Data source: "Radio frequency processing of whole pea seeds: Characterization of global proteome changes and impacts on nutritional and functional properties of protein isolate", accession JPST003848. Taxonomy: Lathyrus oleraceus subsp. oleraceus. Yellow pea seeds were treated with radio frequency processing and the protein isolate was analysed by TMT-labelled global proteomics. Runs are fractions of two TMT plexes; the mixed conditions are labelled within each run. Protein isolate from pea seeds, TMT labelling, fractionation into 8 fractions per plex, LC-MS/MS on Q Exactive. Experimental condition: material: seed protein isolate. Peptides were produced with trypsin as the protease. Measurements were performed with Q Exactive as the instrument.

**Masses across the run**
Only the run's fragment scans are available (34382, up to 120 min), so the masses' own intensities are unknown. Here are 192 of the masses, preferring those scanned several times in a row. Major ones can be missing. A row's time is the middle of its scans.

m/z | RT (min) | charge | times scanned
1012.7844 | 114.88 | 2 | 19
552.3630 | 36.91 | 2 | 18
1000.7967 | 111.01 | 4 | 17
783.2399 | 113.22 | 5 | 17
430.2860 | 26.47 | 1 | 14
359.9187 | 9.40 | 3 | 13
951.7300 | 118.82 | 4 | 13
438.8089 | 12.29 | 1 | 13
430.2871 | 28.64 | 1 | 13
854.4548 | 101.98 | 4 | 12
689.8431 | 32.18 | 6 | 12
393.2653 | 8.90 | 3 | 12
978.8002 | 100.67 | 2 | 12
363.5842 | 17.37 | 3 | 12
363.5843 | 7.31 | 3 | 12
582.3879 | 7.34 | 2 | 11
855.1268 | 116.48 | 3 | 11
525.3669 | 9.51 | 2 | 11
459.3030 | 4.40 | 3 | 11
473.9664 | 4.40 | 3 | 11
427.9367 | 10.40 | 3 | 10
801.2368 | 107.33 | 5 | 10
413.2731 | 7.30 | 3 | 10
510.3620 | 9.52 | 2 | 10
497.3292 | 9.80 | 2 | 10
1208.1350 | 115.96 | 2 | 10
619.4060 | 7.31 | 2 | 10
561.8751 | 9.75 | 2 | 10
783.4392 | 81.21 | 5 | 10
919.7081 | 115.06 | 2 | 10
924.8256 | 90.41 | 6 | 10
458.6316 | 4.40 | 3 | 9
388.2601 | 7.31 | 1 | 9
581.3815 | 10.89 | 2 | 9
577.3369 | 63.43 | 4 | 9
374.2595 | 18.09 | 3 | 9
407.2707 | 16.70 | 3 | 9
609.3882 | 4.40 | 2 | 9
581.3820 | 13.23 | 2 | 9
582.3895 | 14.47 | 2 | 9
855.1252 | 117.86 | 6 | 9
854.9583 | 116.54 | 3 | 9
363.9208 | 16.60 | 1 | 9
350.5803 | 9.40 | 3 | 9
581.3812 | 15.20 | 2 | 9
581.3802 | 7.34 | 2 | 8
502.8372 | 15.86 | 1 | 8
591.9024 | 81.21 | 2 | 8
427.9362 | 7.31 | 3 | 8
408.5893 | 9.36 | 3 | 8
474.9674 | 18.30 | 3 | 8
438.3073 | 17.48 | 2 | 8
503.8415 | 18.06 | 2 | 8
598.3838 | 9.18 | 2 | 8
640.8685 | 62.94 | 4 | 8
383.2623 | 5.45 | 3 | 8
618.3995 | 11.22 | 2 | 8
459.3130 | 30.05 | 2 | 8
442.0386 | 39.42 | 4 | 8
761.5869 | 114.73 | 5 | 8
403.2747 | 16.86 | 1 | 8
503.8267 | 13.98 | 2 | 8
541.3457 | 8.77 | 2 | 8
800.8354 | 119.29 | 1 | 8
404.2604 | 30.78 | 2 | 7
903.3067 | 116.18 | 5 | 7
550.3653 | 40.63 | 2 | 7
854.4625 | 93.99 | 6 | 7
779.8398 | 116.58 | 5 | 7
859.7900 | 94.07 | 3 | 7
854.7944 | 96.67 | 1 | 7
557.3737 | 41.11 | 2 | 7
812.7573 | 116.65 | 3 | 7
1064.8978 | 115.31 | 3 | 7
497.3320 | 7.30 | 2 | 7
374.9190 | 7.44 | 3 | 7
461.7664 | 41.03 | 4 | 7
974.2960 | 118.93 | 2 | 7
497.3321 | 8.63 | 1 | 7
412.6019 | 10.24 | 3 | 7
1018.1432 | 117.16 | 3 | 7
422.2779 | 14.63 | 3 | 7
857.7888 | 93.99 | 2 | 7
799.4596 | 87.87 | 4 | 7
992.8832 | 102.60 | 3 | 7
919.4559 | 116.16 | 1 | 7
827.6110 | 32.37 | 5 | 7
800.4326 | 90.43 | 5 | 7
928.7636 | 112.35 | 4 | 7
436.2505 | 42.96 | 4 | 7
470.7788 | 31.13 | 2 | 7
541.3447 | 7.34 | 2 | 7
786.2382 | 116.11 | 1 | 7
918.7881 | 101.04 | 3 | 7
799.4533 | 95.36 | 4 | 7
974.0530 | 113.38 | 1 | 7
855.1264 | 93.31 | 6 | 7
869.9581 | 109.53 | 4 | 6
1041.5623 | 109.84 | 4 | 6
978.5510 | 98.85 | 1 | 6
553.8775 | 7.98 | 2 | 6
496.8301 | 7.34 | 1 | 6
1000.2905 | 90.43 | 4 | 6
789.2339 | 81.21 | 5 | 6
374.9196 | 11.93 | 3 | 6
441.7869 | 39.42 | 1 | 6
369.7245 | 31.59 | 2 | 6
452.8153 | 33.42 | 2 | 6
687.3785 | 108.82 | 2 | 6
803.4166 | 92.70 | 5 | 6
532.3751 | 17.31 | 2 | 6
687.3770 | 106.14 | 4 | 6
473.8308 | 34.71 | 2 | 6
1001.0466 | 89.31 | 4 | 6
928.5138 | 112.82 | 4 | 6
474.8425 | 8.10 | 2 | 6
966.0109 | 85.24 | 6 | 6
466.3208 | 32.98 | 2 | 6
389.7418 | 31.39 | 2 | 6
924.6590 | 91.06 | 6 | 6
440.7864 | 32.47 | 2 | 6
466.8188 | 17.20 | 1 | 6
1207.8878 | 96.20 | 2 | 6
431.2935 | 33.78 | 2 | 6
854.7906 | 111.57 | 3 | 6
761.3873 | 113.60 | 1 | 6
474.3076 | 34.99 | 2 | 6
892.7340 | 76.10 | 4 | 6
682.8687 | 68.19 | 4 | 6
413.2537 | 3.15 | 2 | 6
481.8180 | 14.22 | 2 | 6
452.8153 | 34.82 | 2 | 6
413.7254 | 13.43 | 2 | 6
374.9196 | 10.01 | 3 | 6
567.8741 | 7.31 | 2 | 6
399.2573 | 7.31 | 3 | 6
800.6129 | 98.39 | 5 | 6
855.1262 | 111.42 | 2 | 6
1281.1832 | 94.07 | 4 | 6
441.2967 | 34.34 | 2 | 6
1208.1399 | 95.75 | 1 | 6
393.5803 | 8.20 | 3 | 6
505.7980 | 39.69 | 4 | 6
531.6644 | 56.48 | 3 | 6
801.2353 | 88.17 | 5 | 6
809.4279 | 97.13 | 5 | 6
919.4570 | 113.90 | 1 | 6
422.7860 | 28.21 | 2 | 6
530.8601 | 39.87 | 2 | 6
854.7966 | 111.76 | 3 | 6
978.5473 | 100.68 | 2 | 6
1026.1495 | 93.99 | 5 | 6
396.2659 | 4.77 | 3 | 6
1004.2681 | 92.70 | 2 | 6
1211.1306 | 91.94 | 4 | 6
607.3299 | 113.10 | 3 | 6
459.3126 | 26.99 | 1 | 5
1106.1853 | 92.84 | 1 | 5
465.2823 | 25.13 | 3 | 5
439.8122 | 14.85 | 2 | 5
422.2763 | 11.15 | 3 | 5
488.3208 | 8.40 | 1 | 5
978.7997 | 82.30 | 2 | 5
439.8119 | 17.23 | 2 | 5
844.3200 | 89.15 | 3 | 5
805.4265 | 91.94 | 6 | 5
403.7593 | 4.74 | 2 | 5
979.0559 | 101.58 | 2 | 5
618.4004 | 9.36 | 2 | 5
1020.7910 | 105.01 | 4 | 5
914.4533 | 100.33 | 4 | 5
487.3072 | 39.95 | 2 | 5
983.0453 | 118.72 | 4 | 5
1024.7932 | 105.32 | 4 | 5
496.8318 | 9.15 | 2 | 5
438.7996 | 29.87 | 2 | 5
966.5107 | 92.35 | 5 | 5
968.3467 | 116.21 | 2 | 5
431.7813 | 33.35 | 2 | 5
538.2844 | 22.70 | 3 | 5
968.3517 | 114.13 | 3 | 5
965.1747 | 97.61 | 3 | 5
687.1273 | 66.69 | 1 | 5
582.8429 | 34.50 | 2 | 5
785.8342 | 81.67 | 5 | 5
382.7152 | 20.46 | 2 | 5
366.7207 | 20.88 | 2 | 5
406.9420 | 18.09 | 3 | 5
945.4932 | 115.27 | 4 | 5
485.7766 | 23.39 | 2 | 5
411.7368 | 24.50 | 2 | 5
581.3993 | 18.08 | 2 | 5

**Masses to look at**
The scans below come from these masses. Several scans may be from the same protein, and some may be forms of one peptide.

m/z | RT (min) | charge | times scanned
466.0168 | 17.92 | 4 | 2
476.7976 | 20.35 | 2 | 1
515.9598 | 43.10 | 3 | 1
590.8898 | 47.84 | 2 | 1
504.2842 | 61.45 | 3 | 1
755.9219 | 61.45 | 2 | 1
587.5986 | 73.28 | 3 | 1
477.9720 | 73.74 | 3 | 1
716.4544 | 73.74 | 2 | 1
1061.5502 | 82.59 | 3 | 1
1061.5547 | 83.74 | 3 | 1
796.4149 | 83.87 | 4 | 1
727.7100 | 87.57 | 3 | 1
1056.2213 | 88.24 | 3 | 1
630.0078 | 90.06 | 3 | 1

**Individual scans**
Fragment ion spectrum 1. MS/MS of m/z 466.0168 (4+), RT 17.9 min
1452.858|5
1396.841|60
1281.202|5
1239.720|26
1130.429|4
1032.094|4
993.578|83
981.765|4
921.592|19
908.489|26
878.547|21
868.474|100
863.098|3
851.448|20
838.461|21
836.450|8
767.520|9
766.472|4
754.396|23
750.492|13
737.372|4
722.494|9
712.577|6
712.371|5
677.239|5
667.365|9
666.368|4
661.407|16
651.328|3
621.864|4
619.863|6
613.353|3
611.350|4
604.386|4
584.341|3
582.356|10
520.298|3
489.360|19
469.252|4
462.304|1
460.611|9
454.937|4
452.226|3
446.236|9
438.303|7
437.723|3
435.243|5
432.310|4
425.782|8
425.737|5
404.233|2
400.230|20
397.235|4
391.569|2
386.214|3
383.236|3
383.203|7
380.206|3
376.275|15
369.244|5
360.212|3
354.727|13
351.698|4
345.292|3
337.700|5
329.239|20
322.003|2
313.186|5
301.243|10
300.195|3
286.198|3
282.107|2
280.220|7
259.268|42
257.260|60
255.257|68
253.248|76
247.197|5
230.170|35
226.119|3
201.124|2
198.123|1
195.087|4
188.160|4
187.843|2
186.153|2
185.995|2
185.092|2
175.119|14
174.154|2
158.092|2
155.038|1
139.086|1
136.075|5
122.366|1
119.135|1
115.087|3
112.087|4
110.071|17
Peptide call: (tmt)-K(tmt)YQDPSQRPQR, confident
Labelled peaks: 868.474 = y7; 993.578 = b4; 230.170 = whole tag; 754.396 = y6-NH3; 878.547 = b3; 400.230 = y3; 851.448 = y7-NH3; 175.119 = y1; 750.492 = b2; 667.365 = y5-NH3; 722.494 = a2; 383.203 = y3-NH3; 425.737 = y7-H2O^2; 136.075 = Imm-Y; 112.087 = Imm-R-NH3; 469.252 = internal PSQR; 386.214 = y6^2; 520.298 = b9^3; 158.092 = y1-NH3

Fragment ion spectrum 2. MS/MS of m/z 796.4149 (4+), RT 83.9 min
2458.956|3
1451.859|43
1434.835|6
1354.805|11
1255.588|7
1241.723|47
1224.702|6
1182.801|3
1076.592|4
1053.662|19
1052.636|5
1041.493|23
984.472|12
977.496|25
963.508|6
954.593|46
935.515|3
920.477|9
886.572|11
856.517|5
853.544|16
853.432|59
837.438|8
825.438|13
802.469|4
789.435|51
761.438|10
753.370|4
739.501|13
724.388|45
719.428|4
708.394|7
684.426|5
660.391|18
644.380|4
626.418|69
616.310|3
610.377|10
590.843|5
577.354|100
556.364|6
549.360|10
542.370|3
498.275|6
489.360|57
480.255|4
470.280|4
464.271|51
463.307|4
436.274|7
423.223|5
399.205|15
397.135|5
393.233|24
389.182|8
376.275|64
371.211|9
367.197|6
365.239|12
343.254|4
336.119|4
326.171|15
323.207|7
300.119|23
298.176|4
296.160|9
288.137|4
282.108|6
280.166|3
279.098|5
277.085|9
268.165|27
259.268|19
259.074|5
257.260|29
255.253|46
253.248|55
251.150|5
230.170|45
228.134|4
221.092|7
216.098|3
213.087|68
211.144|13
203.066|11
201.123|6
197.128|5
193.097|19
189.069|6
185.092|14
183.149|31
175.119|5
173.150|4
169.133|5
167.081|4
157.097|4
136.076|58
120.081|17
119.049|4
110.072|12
Peptide call: (tmt)-YALM(ox)EMGYDSPDLPIGMVTNLHLK(tmt), fairly confident
Labelled peaks: 577.354 = b3; 626.418 = y3; 213.087 = internal PD; 376.275 = y1; 853.432 = b5; 136.076 = Imm-Y; 489.360 = y2; 789.435 = b5-CH4SO; 464.271 = b2; 1241.723 = y9; 954.593 = y6; 724.388 = b4; 230.170 = whole tag; 1451.859 = y11; 183.149 = internal LP-CO; 268.165 = internal PIG; 977.496 = b7-CH4SO; 393.233 = b1; 1041.493 = b7; 300.119 = internal DSP; 1053.662 = y7; 193.097 = internal GY-CO; 660.391 = b4-CH4SO; 853.544 = y5; 399.205 = internal PIGM; 326.171 = internal PDL; 185.092 = internal SP; 211.144 = internal LP; 739.501 = y4; 825.438 = a5; 110.072 = Imm-H; 365.239 = a1; 984.472 = b6; 203.066 = internal DS; 1354.805 = y10; 549.360 = a3; 920.477 = b6-CH4SO; 277.085 = internal M(ox)E; 389.182 = internal GMVT; 436.274 = a2; 221.092 = internal GY; 1255.588 = b9-CH4SO; 282.108 = internal DSP-H2O; 1434.835 = y11-NH3; 1224.702 = y9-NH3; 201.123 = internal VT; 498.275 = internal PIGMV; 189.069 = internal MG; 423.223 = internal PDLP; 251.150 = internal LH; 279.098 = internal YD; 259.074 = internal M(ox)E-H2O; 288.137 = internal GMV; 167.081 = internal SP-H2O; 336.119 = internal GYD; 157.097 = internal SP-CO; 228.134 = internal NL; 216.098 = internal TN

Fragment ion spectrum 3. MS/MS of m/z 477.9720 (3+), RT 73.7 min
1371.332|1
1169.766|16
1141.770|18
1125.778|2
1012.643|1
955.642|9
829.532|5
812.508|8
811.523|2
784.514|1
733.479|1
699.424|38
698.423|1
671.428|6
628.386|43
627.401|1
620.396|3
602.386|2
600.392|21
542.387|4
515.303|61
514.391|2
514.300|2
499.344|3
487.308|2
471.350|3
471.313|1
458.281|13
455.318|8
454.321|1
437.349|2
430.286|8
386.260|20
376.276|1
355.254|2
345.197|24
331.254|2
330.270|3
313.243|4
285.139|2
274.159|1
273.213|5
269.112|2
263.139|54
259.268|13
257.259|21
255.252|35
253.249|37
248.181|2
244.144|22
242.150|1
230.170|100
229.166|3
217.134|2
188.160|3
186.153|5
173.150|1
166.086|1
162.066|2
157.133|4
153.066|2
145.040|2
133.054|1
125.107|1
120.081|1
Peptide call: (tmt)-DLGLAIK(tmt)PF, confident
Labelled peaks: 230.170 = whole tag; 515.303 = b3; 263.139 = y2; 628.386 = b4; 699.424 = b5; 345.197 = b1; 600.392 = a4; 1141.770 = a7; 1169.766 = b7; 458.281 = b2; 455.318 = internal K(tmt)P; 812.508 = b6; 430.286 = a2; 671.428 = a5; 542.387 = internal AIK(tmt); 471.350 = internal IK(tmt); 620.396 = y3; 487.308 = a3; 602.386 = y3-H2O; 242.150 = internal GLA; 166.086 = y1; 120.081 = Imm-F; 733.479 = y4; 784.514 = a6

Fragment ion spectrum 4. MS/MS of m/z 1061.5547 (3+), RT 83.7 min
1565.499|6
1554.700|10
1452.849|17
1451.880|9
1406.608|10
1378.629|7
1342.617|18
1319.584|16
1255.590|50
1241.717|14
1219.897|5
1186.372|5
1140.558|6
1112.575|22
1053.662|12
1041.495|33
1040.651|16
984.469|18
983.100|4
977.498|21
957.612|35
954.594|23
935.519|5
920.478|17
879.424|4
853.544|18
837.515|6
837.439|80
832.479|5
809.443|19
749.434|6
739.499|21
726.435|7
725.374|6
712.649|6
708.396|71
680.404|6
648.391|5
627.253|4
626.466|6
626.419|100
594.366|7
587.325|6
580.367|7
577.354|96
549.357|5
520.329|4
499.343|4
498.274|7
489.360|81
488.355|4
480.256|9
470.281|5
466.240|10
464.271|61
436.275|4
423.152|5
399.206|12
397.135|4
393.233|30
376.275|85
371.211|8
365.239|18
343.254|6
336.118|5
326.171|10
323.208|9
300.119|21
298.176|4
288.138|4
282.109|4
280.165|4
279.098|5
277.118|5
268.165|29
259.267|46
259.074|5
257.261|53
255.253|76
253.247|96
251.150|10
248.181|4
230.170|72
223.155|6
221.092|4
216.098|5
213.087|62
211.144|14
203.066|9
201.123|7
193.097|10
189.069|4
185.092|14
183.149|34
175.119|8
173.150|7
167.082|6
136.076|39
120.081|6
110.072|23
Same neutral mass as scan 2, at another charge and at about the same time. A modification may sit on another residue here, which would move the fragments between the two sites. The peaks in common include that scan's y1, y2, y3, y4, y5, y6, y7 and y9.
Peptide call: (tmt)-YALMEM(ox)GYDSPDLPIGMVTNLHLK(tmt), confident
Labelled peaks: 626.419 = y3; 577.354 = b3; 376.275 = y1; 489.360 = y2; 837.439 = b5; 230.170 = whole tag; 708.396 = b4; 213.087 = internal PD; 464.271 = b2; 1255.590 = b9-CH4SO; 136.076 = Imm-Y; 183.149 = internal LP-CO; 1041.495 = b7; 393.233 = b1; 268.165 = internal PIG; 110.072 = Imm-H; 954.594 = y6; 977.498 = b7-CH4SO; 739.499 = y4; 300.119 = internal DSP; 809.443 = a5; 1342.617 = b10-CH4SO; 984.469 = b6; 853.544 = y5; 365.239 = a1; 920.478 = b6-CH4SO; 1319.584 = b9; 185.092 = internal SP; 1241.717 = y9; 211.144 = internal LP; 399.206 = internal PIGM; 1053.662 = y7; 193.097 = internal GY-CO; 1406.608 = b10; 1554.700 = b12-CH4SO; 466.240 = internal TNLH; 326.171 = internal PDL; 251.150 = internal LH; 203.066 = internal DS; 726.435 = y11^2; 1378.629 = a10; 201.123 = internal VT; 498.274 = internal PIGMV; 1140.558 = b8-CH4SO; 223.155 = internal LH-CO; 167.082 = internal SP-H2O; 680.404 = a4; 216.098 = internal TN; 549.357 = a3; 279.098 = internal YD; 336.118 = internal GYD; 423.152 = internal GYDS; 282.109 = internal DSP-H2O; 221.092 = internal GY; 436.275 = a2; 288.138 = internal GMV; 189.069 = internal GM

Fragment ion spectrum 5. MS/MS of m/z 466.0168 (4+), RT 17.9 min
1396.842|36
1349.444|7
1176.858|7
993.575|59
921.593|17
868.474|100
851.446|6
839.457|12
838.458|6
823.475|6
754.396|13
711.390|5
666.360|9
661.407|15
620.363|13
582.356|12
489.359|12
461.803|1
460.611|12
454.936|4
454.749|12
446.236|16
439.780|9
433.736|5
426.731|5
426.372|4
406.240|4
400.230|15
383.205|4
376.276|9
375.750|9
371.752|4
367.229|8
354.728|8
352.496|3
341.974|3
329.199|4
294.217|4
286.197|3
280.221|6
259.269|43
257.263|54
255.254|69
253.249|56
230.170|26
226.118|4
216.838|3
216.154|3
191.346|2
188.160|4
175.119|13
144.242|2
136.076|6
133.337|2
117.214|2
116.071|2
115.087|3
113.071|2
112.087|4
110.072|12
The same precursor as scan 1 and at about the same time. The peaks in common include that scan's b4, y1, y3 and y7.
Peptide call: (tmt)-K(tmt)YQDPSQRPQR, confident
Labelled peaks: 868.474 = y7; 993.575 = b4; 230.170 = whole tag; 400.230 = y3; 754.396 = y6-NH3; 175.119 = y1; 439.780 = b3^2; 375.750 = b2^2; 851.446 = y7-NH3; 136.076 = Imm-Y; 112.087 = Imm-R-NH3; 383.205 = y3-NH3; 294.217 = b1^2

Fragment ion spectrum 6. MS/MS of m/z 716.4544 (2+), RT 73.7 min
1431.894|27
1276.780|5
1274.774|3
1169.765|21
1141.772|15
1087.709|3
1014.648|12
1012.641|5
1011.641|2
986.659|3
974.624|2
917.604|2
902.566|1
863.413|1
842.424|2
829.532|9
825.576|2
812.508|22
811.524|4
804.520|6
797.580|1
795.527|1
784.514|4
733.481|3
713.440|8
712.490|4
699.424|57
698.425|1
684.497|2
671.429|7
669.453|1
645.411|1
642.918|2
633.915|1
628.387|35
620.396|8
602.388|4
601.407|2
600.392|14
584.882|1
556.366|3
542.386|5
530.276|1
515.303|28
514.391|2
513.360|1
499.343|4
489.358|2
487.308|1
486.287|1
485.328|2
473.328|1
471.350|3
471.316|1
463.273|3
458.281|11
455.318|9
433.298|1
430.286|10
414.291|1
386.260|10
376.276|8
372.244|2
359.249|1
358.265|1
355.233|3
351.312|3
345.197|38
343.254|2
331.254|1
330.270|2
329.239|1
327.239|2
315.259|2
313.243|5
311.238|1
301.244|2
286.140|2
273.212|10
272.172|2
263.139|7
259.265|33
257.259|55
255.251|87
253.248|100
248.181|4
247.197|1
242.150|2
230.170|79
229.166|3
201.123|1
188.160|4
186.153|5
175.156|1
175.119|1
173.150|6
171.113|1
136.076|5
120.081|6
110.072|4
The same neutral mass as scan 3, in a different charge state and at about the same time. Recurring here: that scan's b3, b4, b5, b6, b7, y2, y3 and y4.
Peptide call: (tmt)-DLGLAIK(tmt)PF, confident
Labelled peaks: 230.170 = whole tag; 699.424 = b5; 345.197 = b1; 628.387 = b4; 515.303 = b3; 1431.894 = parent; 812.508 = b6; 1169.765 = b7; 1141.772 = a7; 600.392 = a4; 458.281 = b2; 430.286 = a2; 620.396 = y3; 263.139 = y2; 671.429 = a5; 120.081 = Imm-F; 804.520 = y5; 542.386 = internal AIK(tmt); 602.388 = y3-H2O; 784.514 = a6; 1087.709 = y8; 733.481 = y4; 355.233 = internal LGLA; 242.150 = internal GLA; 974.624 = y7; 917.604 = y6; 487.308 = a3; 633.915 = b8^2

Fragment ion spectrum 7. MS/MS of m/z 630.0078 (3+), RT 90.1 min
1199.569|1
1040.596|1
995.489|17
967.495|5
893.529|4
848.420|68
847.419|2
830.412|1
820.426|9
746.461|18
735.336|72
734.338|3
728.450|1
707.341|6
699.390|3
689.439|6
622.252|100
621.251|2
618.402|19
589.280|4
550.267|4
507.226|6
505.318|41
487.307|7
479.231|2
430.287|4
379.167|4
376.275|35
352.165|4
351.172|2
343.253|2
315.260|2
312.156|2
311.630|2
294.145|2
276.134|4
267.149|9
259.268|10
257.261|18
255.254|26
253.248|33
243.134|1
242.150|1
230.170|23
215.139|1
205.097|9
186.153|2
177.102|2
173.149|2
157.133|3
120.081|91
Peptide call: [+229.1629]-C[+45.9877]QDLLFFGALEK[+229.1629], fairly confident
Labelled peaks: 622.252 = b3; 120.081 = Imm-F; 735.336 = b4; 848.420 = b5; 505.318 = y2; 376.275 = y1; 230.170 = whole tag; 618.402 = y3; 746.461 = y5; 995.489 = b6; 820.426 = a5; 205.097 = internal FG; 487.307 = y2-H2O; 689.439 = y4; 507.226 = b2; 707.341 = a4; 967.495 = a6; 893.529 = y6; 379.167 = b1; 352.165 = internal FFG; 276.134 = internal FGA; 177.102 = internal FG-CO; 479.231 = a2; 351.172 = a1; 830.412 = b5-H2O; 215.139 = internal LE-CO; 1040.596 = y7; 1199.569 = b8; 242.150 = internal GAL; 243.134 = internal LE; 728.450 = y5-H2O

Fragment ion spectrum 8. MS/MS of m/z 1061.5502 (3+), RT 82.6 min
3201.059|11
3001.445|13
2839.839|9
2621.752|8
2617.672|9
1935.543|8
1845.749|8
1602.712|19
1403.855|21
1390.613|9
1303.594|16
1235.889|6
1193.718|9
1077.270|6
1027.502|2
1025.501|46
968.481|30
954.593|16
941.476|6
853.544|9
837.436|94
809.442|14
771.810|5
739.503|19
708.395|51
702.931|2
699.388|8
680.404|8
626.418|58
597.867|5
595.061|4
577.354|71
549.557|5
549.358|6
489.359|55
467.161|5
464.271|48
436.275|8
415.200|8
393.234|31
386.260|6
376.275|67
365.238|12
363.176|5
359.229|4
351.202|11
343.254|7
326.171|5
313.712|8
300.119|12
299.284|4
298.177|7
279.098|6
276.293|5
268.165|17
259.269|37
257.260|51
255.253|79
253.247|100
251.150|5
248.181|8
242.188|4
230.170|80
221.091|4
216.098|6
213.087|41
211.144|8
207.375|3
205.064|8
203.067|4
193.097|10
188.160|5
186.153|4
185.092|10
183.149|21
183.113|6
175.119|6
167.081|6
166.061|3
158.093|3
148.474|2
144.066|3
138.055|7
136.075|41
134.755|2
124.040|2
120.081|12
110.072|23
Same neutral mass as scan 2, in a different charge state. A modification may sit on another residue here, which would move the fragments between the two sites. Recurring here: scan 2's b2, b3, y1, y2, y3, y4, y5 and y6.
Peptide call: (tmt)-YALMEMGYDSPDLPIGM(ox)VTNLHLK(tmt), confident
Labelled peaks: 837.436 = b5; 230.170 = whole tag; 577.354 = b3; 376.275 = y1; 626.418 = y3; 489.359 = y2; 708.395 = b4; 464.271 = b2; 1025.501 = b7; 213.087 = internal PD; 136.075 = Imm-Y; 393.234 = b1; 968.481 = b6; 110.072 = Imm-H; 183.149 = internal LP-CO; 1403.855 = y11-CH4SO; 1602.712 = b12; 739.503 = y4; 268.165 = internal PIG; 954.593 = y6; 1303.594 = b9; 809.442 = a5; 365.238 = a1; 300.119 = internal DSP; 185.092 = internal SP; 193.097 = internal GY-CO; 853.544 = y5; 1390.613 = b10; 1193.718 = y9-CH4SO; 680.404 = a4; 211.144 = internal LP; 415.200 = internal PIGM(ox); 313.712 = y3^2; 436.275 = a2; 205.064 = internal GM(ox); 279.098 = internal YD; 549.358 = a3; 216.098 = internal TN; 167.081 = internal SP-H2O; 251.150 = internal LH; 326.171 = internal PDL; 467.161 = internal MGYD; 221.091 = internal GY; 203.067 = internal DS

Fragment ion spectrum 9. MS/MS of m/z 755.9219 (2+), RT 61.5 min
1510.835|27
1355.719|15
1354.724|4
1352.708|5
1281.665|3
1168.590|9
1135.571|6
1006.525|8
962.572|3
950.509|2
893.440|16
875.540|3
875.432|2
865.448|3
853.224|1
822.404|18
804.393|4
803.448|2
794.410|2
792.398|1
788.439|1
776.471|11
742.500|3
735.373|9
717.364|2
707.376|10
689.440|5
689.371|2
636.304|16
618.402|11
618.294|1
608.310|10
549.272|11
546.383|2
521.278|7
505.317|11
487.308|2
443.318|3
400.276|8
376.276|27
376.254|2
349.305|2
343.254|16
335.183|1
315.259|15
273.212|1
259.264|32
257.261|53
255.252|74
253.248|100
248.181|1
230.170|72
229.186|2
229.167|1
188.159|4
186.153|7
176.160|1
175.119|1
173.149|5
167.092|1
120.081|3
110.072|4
Peptide call: [+229.1629]-LGC[+45.9877]SVSALEK[+229.1629], fairly confident
Labelled peaks: 230.170 = whole tag; 376.276 = y1; 1510.835 = parent; 822.404 = b6; 636.304 = b4; 893.440 = b7; 343.254 = b1; 315.259 = a1; 505.317 = y2; 776.471 = y5; 549.272 = b3; 618.402 = y3; 707.376 = a5; 608.310 = a4; 1168.590 = y9; 735.373 = b5; 400.276 = b2; 1006.525 = b8; 521.278 = a3; 1135.571 = b9; 689.440 = y4; 804.393 = b6-H2O; 875.540 = y6; 865.448 = a7; 962.572 = y7; 875.432 = b7-H2O; 794.410 = a6; 487.308 = y2-H2O; 717.364 = b5-H2O; 618.294 = b4-H2O

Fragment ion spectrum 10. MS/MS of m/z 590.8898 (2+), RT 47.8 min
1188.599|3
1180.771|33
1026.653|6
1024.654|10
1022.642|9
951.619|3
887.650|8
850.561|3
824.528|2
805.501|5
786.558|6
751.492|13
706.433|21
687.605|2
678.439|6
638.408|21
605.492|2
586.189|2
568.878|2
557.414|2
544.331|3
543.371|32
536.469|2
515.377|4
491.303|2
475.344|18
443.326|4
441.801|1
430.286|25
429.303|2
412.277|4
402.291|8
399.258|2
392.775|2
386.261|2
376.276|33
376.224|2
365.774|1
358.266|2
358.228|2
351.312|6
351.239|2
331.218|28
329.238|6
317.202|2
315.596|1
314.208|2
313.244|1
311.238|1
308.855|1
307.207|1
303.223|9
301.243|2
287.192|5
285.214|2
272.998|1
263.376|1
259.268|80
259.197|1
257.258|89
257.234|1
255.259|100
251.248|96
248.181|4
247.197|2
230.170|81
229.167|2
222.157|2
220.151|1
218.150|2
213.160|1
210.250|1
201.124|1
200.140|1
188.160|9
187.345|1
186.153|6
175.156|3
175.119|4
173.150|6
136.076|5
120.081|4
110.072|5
Peptide call: (tmt)-SLLLPPRR, fairly confident
Labelled peaks: 230.170 = whole tag; 1180.771 = parent; 543.371 = b3; 331.218 = y2; 430.286 = b2; 638.408 = y5; 751.492 = y6; 402.291 = a2; 412.277 = b2-H2O; 175.119 = y1; 515.377 = a3; 850.561 = b6; 317.202 = b1

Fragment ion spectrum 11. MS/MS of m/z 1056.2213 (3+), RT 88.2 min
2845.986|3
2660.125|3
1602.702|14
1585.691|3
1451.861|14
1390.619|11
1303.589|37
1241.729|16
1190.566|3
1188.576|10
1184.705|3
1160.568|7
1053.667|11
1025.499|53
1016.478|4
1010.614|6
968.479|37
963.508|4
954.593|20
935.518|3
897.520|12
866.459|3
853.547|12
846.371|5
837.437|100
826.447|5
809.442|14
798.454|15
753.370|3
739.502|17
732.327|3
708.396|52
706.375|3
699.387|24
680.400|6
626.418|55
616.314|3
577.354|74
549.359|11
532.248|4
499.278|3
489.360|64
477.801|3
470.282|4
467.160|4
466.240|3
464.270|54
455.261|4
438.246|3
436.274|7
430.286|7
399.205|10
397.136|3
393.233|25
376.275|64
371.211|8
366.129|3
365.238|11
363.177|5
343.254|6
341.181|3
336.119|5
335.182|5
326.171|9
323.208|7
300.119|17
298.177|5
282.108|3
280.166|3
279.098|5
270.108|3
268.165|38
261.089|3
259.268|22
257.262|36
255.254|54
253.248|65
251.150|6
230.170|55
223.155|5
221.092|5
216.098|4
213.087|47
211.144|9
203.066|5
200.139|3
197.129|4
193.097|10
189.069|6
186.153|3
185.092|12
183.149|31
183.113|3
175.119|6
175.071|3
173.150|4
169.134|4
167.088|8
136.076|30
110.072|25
Against scan 8, this peptide measures about 15.99 Da lighter. Shared peaks include scan 8's b10, b12, y1, y2, y3, y4, y5 and y6.
Peptide call: (tmt)-YALMEMGYDSPDLPIGMVTNLHLK(tmt), confident
Labelled peaks: 837.437 = b5; 577.354 = b3; 489.360 = y2; 376.275 = y1; 626.418 = y3; 230.170 = whole tag; 464.270 = b2; 1025.499 = b7; 708.396 = b4; 213.087 = internal PD; 268.165 = internal PIG; 1303.589 = b9; 968.479 = b6; 183.149 = internal LP-CO; 136.076 = Imm-Y; 393.233 = b1; 110.072 = Imm-H; 954.593 = y6; 300.119 = internal DSP; 739.502 = y4; 1241.729 = y9; 809.442 = a5; 1602.702 = b12; 1451.861 = y11; 853.547 = y5; 185.092 = internal SP; 1053.667 = y7; 365.238 = a1; 1390.619 = b10; 549.359 = a3; 193.097 = internal GY-CO; 399.205 = internal PIGM; 211.144 = internal LP; 326.171 = internal PDL; 436.274 = a2; 251.150 = internal LH; 680.400 = a4; 189.069 = internal MG; 223.155 = internal LH-CO; 336.119 = internal GYD; 203.066 = internal DS; 279.098 = internal YD; 221.092 = internal GY; 216.098 = internal TN; 467.160 = internal MGYD; 466.240 = internal TNLH; 477.801 = y6^2; 366.129 = internal YDS; 1184.705 = y8; 282.108 = internal DSP-H2O; 261.089 = internal ME; 175.071 = internal DS-CO

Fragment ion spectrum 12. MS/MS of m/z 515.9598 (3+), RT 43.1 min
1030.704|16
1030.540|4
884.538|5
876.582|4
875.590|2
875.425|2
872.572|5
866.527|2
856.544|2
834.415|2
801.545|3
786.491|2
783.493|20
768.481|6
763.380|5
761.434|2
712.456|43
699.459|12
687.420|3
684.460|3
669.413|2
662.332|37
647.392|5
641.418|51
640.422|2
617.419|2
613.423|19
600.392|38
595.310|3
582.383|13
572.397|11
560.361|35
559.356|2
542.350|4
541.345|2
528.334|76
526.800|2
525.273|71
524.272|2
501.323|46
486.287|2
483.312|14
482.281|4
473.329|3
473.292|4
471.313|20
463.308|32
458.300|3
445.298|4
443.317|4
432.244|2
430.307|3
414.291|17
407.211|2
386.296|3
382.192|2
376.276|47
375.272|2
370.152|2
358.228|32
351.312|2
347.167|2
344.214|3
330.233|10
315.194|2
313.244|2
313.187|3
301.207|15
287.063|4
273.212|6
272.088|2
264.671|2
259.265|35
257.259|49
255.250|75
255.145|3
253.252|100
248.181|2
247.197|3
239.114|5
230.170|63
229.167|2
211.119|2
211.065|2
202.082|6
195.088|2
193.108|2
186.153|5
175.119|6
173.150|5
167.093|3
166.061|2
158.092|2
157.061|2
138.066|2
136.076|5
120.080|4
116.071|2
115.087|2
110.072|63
Peptide call: [+229.1629]-QLGIAATHC[+45.9877]K[+229.1629], fairly confident
Labelled peaks: 528.334 = b3; 525.273 = y2; 230.170 = whole tag; 110.072 = Imm-H; 641.418 = b4; 376.276 = y1; 712.456 = b5; 662.332 = y3; 358.228 = b1; 783.493 = b6; 471.313 = b2; 613.423 = a4; 330.233 = a1; 763.380 = y4; 884.538 = b7; 443.317 = a2; 313.187 = internal GIAA; 684.460 = a5; 856.544 = a7; 866.527 = b7-H2O; 834.415 = y5; 382.192 = y4^2
Likely also present: (tmt)-AISVVSNSPSK(tmt), 3+, precursor 516.31. Ions: 414.291 = b2; 463.308 = y2; 501.323 = b3; 560.361 = y3; 600.392 = b4; 647.392 = y4; 699.459 = b5; 761.434 = y5; 786.491 = b6

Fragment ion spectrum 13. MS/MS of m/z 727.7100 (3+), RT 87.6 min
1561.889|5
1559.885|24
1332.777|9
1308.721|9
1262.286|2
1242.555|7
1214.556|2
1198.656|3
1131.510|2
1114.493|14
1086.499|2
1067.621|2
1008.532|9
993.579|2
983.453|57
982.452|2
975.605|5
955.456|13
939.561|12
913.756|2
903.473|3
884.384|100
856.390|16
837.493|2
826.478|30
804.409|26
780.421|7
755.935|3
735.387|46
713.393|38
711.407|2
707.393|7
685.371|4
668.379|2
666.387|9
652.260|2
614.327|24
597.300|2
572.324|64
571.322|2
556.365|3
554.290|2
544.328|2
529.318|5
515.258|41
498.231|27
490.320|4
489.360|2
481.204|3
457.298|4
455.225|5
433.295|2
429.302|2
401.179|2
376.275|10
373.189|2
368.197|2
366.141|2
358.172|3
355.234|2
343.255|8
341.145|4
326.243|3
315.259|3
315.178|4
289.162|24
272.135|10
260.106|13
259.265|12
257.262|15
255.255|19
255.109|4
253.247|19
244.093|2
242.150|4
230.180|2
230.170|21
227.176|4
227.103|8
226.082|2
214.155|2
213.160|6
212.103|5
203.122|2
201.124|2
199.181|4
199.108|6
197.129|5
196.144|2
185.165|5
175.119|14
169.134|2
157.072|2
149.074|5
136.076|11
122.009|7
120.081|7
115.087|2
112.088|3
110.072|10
Peptide call: [+229.1629]-INDYC[+45.9877]VMQLIVVPENR, fairly confident
Labelled peaks: 884.384 = b5; 572.324 = b3; 983.453 = b6; 735.387 = b4; 515.258 = y4; 713.393 = y6; 826.478 = y7; 498.231 = y4-NH3; 614.327 = y5; 289.162 = y2; 230.170 = whole tag; 856.390 = a5; 1114.493 = b7; 175.119 = y1; 955.456 = a6; 260.106 = internal MQ; 939.561 = y8; 136.076 = Imm-Y; 272.135 = y2-NH3; 343.255 = b1; 227.103 = internal PE; 707.393 = a4; 1242.555 = b8; 199.108 = internal PE-CO; 213.160 = internal IV; 197.129 = internal VP; 185.165 = internal IV-CO; 341.145 = internal PEN; 227.176 = internal LI; 199.181 = internal LI-CO; 457.298 = b2; 242.150 = internal QL; 315.259 = a1; 1198.656 = y10; 326.243 = internal LIV; 112.088 = Imm-R-NH3; 214.155 = internal QL-CO; 169.134 = internal VP-CO; 1086.499 = a7; 226.082 = internal EN-H2O; 401.179 = y3-NH3; 1067.621 = y9; 1214.556 = a8; 373.189 = internal MQL; 244.093 = internal EN; 544.328 = a3; 597.300 = y5-NH3; 355.234 = internal QLI; 429.302 = a2

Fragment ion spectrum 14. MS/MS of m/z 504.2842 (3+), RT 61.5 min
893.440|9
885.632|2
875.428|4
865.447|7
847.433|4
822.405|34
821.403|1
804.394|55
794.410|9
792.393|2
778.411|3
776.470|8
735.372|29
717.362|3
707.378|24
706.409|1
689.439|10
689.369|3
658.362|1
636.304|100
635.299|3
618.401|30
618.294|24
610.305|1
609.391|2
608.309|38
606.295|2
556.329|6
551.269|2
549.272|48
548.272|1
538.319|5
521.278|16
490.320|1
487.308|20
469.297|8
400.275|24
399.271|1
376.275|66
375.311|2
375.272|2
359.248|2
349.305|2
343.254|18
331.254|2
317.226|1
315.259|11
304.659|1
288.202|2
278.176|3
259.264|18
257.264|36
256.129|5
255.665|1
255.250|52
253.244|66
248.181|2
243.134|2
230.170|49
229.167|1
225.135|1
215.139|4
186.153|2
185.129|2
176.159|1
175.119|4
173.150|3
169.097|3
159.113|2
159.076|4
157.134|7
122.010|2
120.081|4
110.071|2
The same neutral mass as scan 9, at another charge and at about the same time. Recurring here: scan 9's b4, b5, b6, b7, y1, y3, y4 and y5.
Peptide call: [+229.1629]-LGC[+45.9877]SVSALEK[+229.1629], fairly confident
Labelled peaks: 636.304 = b4; 376.275 = y1; 804.394 = b6-H2O; 230.170 = whole tag; 549.272 = b3; 608.309 = a4; 822.405 = b6; 618.401 = y3; 735.372 = b5; 707.378 = a5; 618.294 = b4-H2O; 400.275 = b2; 487.308 = y2-H2O; 343.254 = b1; 521.278 = a3; 315.259 = a1; 689.439 = y4; 794.410 = a6; 893.440 = b7; 776.470 = y5; 157.134 = internal AL-CO; 865.447 = a7; 215.139 = internal LE-CO; 875.428 = b7-H2O; 159.076 = internal SA; 717.362 = b5-H2O; 185.129 = internal AL; 359.248 = y1-NH3; 243.134 = internal LE

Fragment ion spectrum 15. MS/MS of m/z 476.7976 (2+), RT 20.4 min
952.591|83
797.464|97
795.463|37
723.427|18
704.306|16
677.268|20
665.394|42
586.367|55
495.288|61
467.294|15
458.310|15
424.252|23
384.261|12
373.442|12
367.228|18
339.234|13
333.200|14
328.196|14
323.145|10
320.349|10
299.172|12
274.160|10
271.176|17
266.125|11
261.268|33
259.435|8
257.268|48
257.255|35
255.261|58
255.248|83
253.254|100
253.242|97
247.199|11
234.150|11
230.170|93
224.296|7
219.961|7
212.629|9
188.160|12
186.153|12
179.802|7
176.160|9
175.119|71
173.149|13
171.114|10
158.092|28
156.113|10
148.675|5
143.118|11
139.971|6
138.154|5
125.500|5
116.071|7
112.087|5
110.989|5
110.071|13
Peptide call: (tmt)-HGALGLR, tentative
Labelled peaks: 230.170 = whole tag; 952.591 = parent; 175.119 = y1; 495.288 = b3; 586.367 = y6; 665.394 = b5; 158.092 = y1-NH3; 424.252 = b2; 367.228 = b1; 271.176 = y2-NH3; 467.294 = a3; 458.310 = y4; 328.196 = y3-NH3; 333.200 = b5^2; 110.071 = Imm-H; 339.234 = a1; 299.172 = internal GALG; 112.087 = Imm-R-NH3

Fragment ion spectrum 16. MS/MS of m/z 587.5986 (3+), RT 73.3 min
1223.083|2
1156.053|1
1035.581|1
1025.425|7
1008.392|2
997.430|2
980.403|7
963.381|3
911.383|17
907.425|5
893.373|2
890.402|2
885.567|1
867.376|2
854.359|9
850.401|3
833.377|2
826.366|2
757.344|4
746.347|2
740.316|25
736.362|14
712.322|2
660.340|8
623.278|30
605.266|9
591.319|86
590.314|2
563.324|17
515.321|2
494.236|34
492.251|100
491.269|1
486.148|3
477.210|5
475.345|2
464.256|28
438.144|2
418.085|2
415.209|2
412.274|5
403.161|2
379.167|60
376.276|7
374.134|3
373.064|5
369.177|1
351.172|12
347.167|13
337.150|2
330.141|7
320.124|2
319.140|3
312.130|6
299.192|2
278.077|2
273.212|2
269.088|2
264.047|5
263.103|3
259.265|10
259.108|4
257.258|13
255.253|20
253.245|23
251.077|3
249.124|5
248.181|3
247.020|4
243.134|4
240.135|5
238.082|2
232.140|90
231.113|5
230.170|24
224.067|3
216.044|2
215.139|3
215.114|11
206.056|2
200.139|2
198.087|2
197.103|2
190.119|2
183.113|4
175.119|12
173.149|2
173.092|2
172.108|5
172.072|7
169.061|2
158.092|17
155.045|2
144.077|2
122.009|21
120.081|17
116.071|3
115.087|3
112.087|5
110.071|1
Peptide call: [+229.1629]-C[+45.9877]LVC[+45.9877]NGNLEFDGR, fairly confident
Labelled peaks: 492.251 = b2; 232.140 = y2; 591.319 = b3; 379.167 = b1; 494.236 = y4; 623.278 = y5; 464.256 = a2; 740.316 = b4; 230.170 = whole tag; 563.324 = a3; 158.092 = y1-NH3; 911.383 = b6; 120.081 = Imm-F; 736.362 = y6; 347.167 = y3; 175.119 = y1; 351.172 = a1; 215.114 = y2-NH3; 605.266 = y5-H2O; 854.359 = b5; 1025.425 = b7; 330.141 = y3-NH3; 172.072 = internal NG; 264.047 = internal C[+45.9877]N; 477.210 = y4-NH3; 112.087 = Imm-R-NH3; 907.425 = y8; 243.134 = internal LE; 263.103 = internal FD; 215.139 = internal LE-CO; 850.401 = y7; 320.124 = internal FDG; 890.402 = y8-NH3; 826.366 = a5; 893.373 = b6-H2O; 833.377 = y7-NH3; 1008.392 = b7-NH3; 712.322 = a4; 144.077 = internal NG-CO; 997.430 = a7

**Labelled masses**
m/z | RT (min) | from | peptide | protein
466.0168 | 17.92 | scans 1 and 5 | (tmt)-K(tmt)YQDPSQRPQR | Poly [ADP-ribose] polymerase (A0A9D4VTX5)
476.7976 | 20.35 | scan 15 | (tmt)-HGALGLR (uncertain) | Poly [ADP-ribose] polymerase (A0A9D4VTX5), if the peptide is right
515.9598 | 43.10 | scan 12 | [+229.1629]-QLGIAATHC[+45.9877]K[+229.1629] | Poly [ADP-ribose] polymerase (A0A9D4VTX5)
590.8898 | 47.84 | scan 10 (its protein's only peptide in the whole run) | (tmt)-SLLLPPRR | Vesicle-associated protein 4-1 (A0A9D5AKC3) (rests on one peptide)
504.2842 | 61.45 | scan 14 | [+229.1629]-LGC[+45.9877]SVSALEK[+229.1629] | Poly [ADP-ribose] polymerase (A0A9D4VTX5)
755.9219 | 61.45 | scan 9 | [+229.1629]-LGC[+45.9877]SVSALEK[+229.1629] | Poly [ADP-ribose] polymerase (A0A9D4VTX5)
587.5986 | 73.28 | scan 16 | [+229.1629]-C[+45.9877]LVC[+45.9877]NGNLEFDGR | Poly [ADP-ribose] polymerase (A0A9D4VTX5)
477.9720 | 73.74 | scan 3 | (tmt)-DLGLAIK(tmt)PF | Poly [ADP-ribose] polymerase (A0A9D4VTX5)
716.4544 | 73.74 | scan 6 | (tmt)-DLGLAIK(tmt)PF | Poly [ADP-ribose] polymerase (A0A9D4VTX5)
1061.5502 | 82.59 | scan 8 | (tmt)-YALMEMGYDSPDLPIGM(ox)VTNLHLK(tmt) | Poly [ADP-ribose] polymerase (A0A9D4VTX5)
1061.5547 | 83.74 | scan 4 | (tmt)-YALMEM(ox)GYDSPDLPIGMVTNLHLK(tmt) | Poly [ADP-ribose] polymerase (A0A9D4VTX5)
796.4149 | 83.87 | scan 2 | (tmt)-YALM(ox)EMGYDSPDLPIGMVTNLHLK(tmt) | Poly [ADP-ribose] polymerase (A0A9D4VTX5)
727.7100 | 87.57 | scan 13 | [+229.1629]-INDYC[+45.9877]VMQLIVVPENR | Poly [ADP-ribose] polymerase (A0A9D4VTX5)
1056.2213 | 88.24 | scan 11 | (tmt)-YALMEMGYDSPDLPIGMVTNLHLK(tmt) | Poly [ADP-ribose] polymerase (A0A9D4VTX5)
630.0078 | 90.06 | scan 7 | [+229.1629]-C[+45.9877]QDLLFFGALEK[+229.1629] | Poly [ADP-ribose] polymerase (A0A9D4VTX5)

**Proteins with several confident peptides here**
- Scans 1, 2, 3, 4, 5, 6, 7, 8, 9, 11, 12, 13, 14 and 16: 8 peptides of Poly [ADP-ribose] polymerase (KIW84_074439, A0A9D4VTX5). These scans cover residues 100-124, 169-188, 347-362, 443-452, 472-495 and 587-596 of its 813 residues. Scan 15 may belong here too.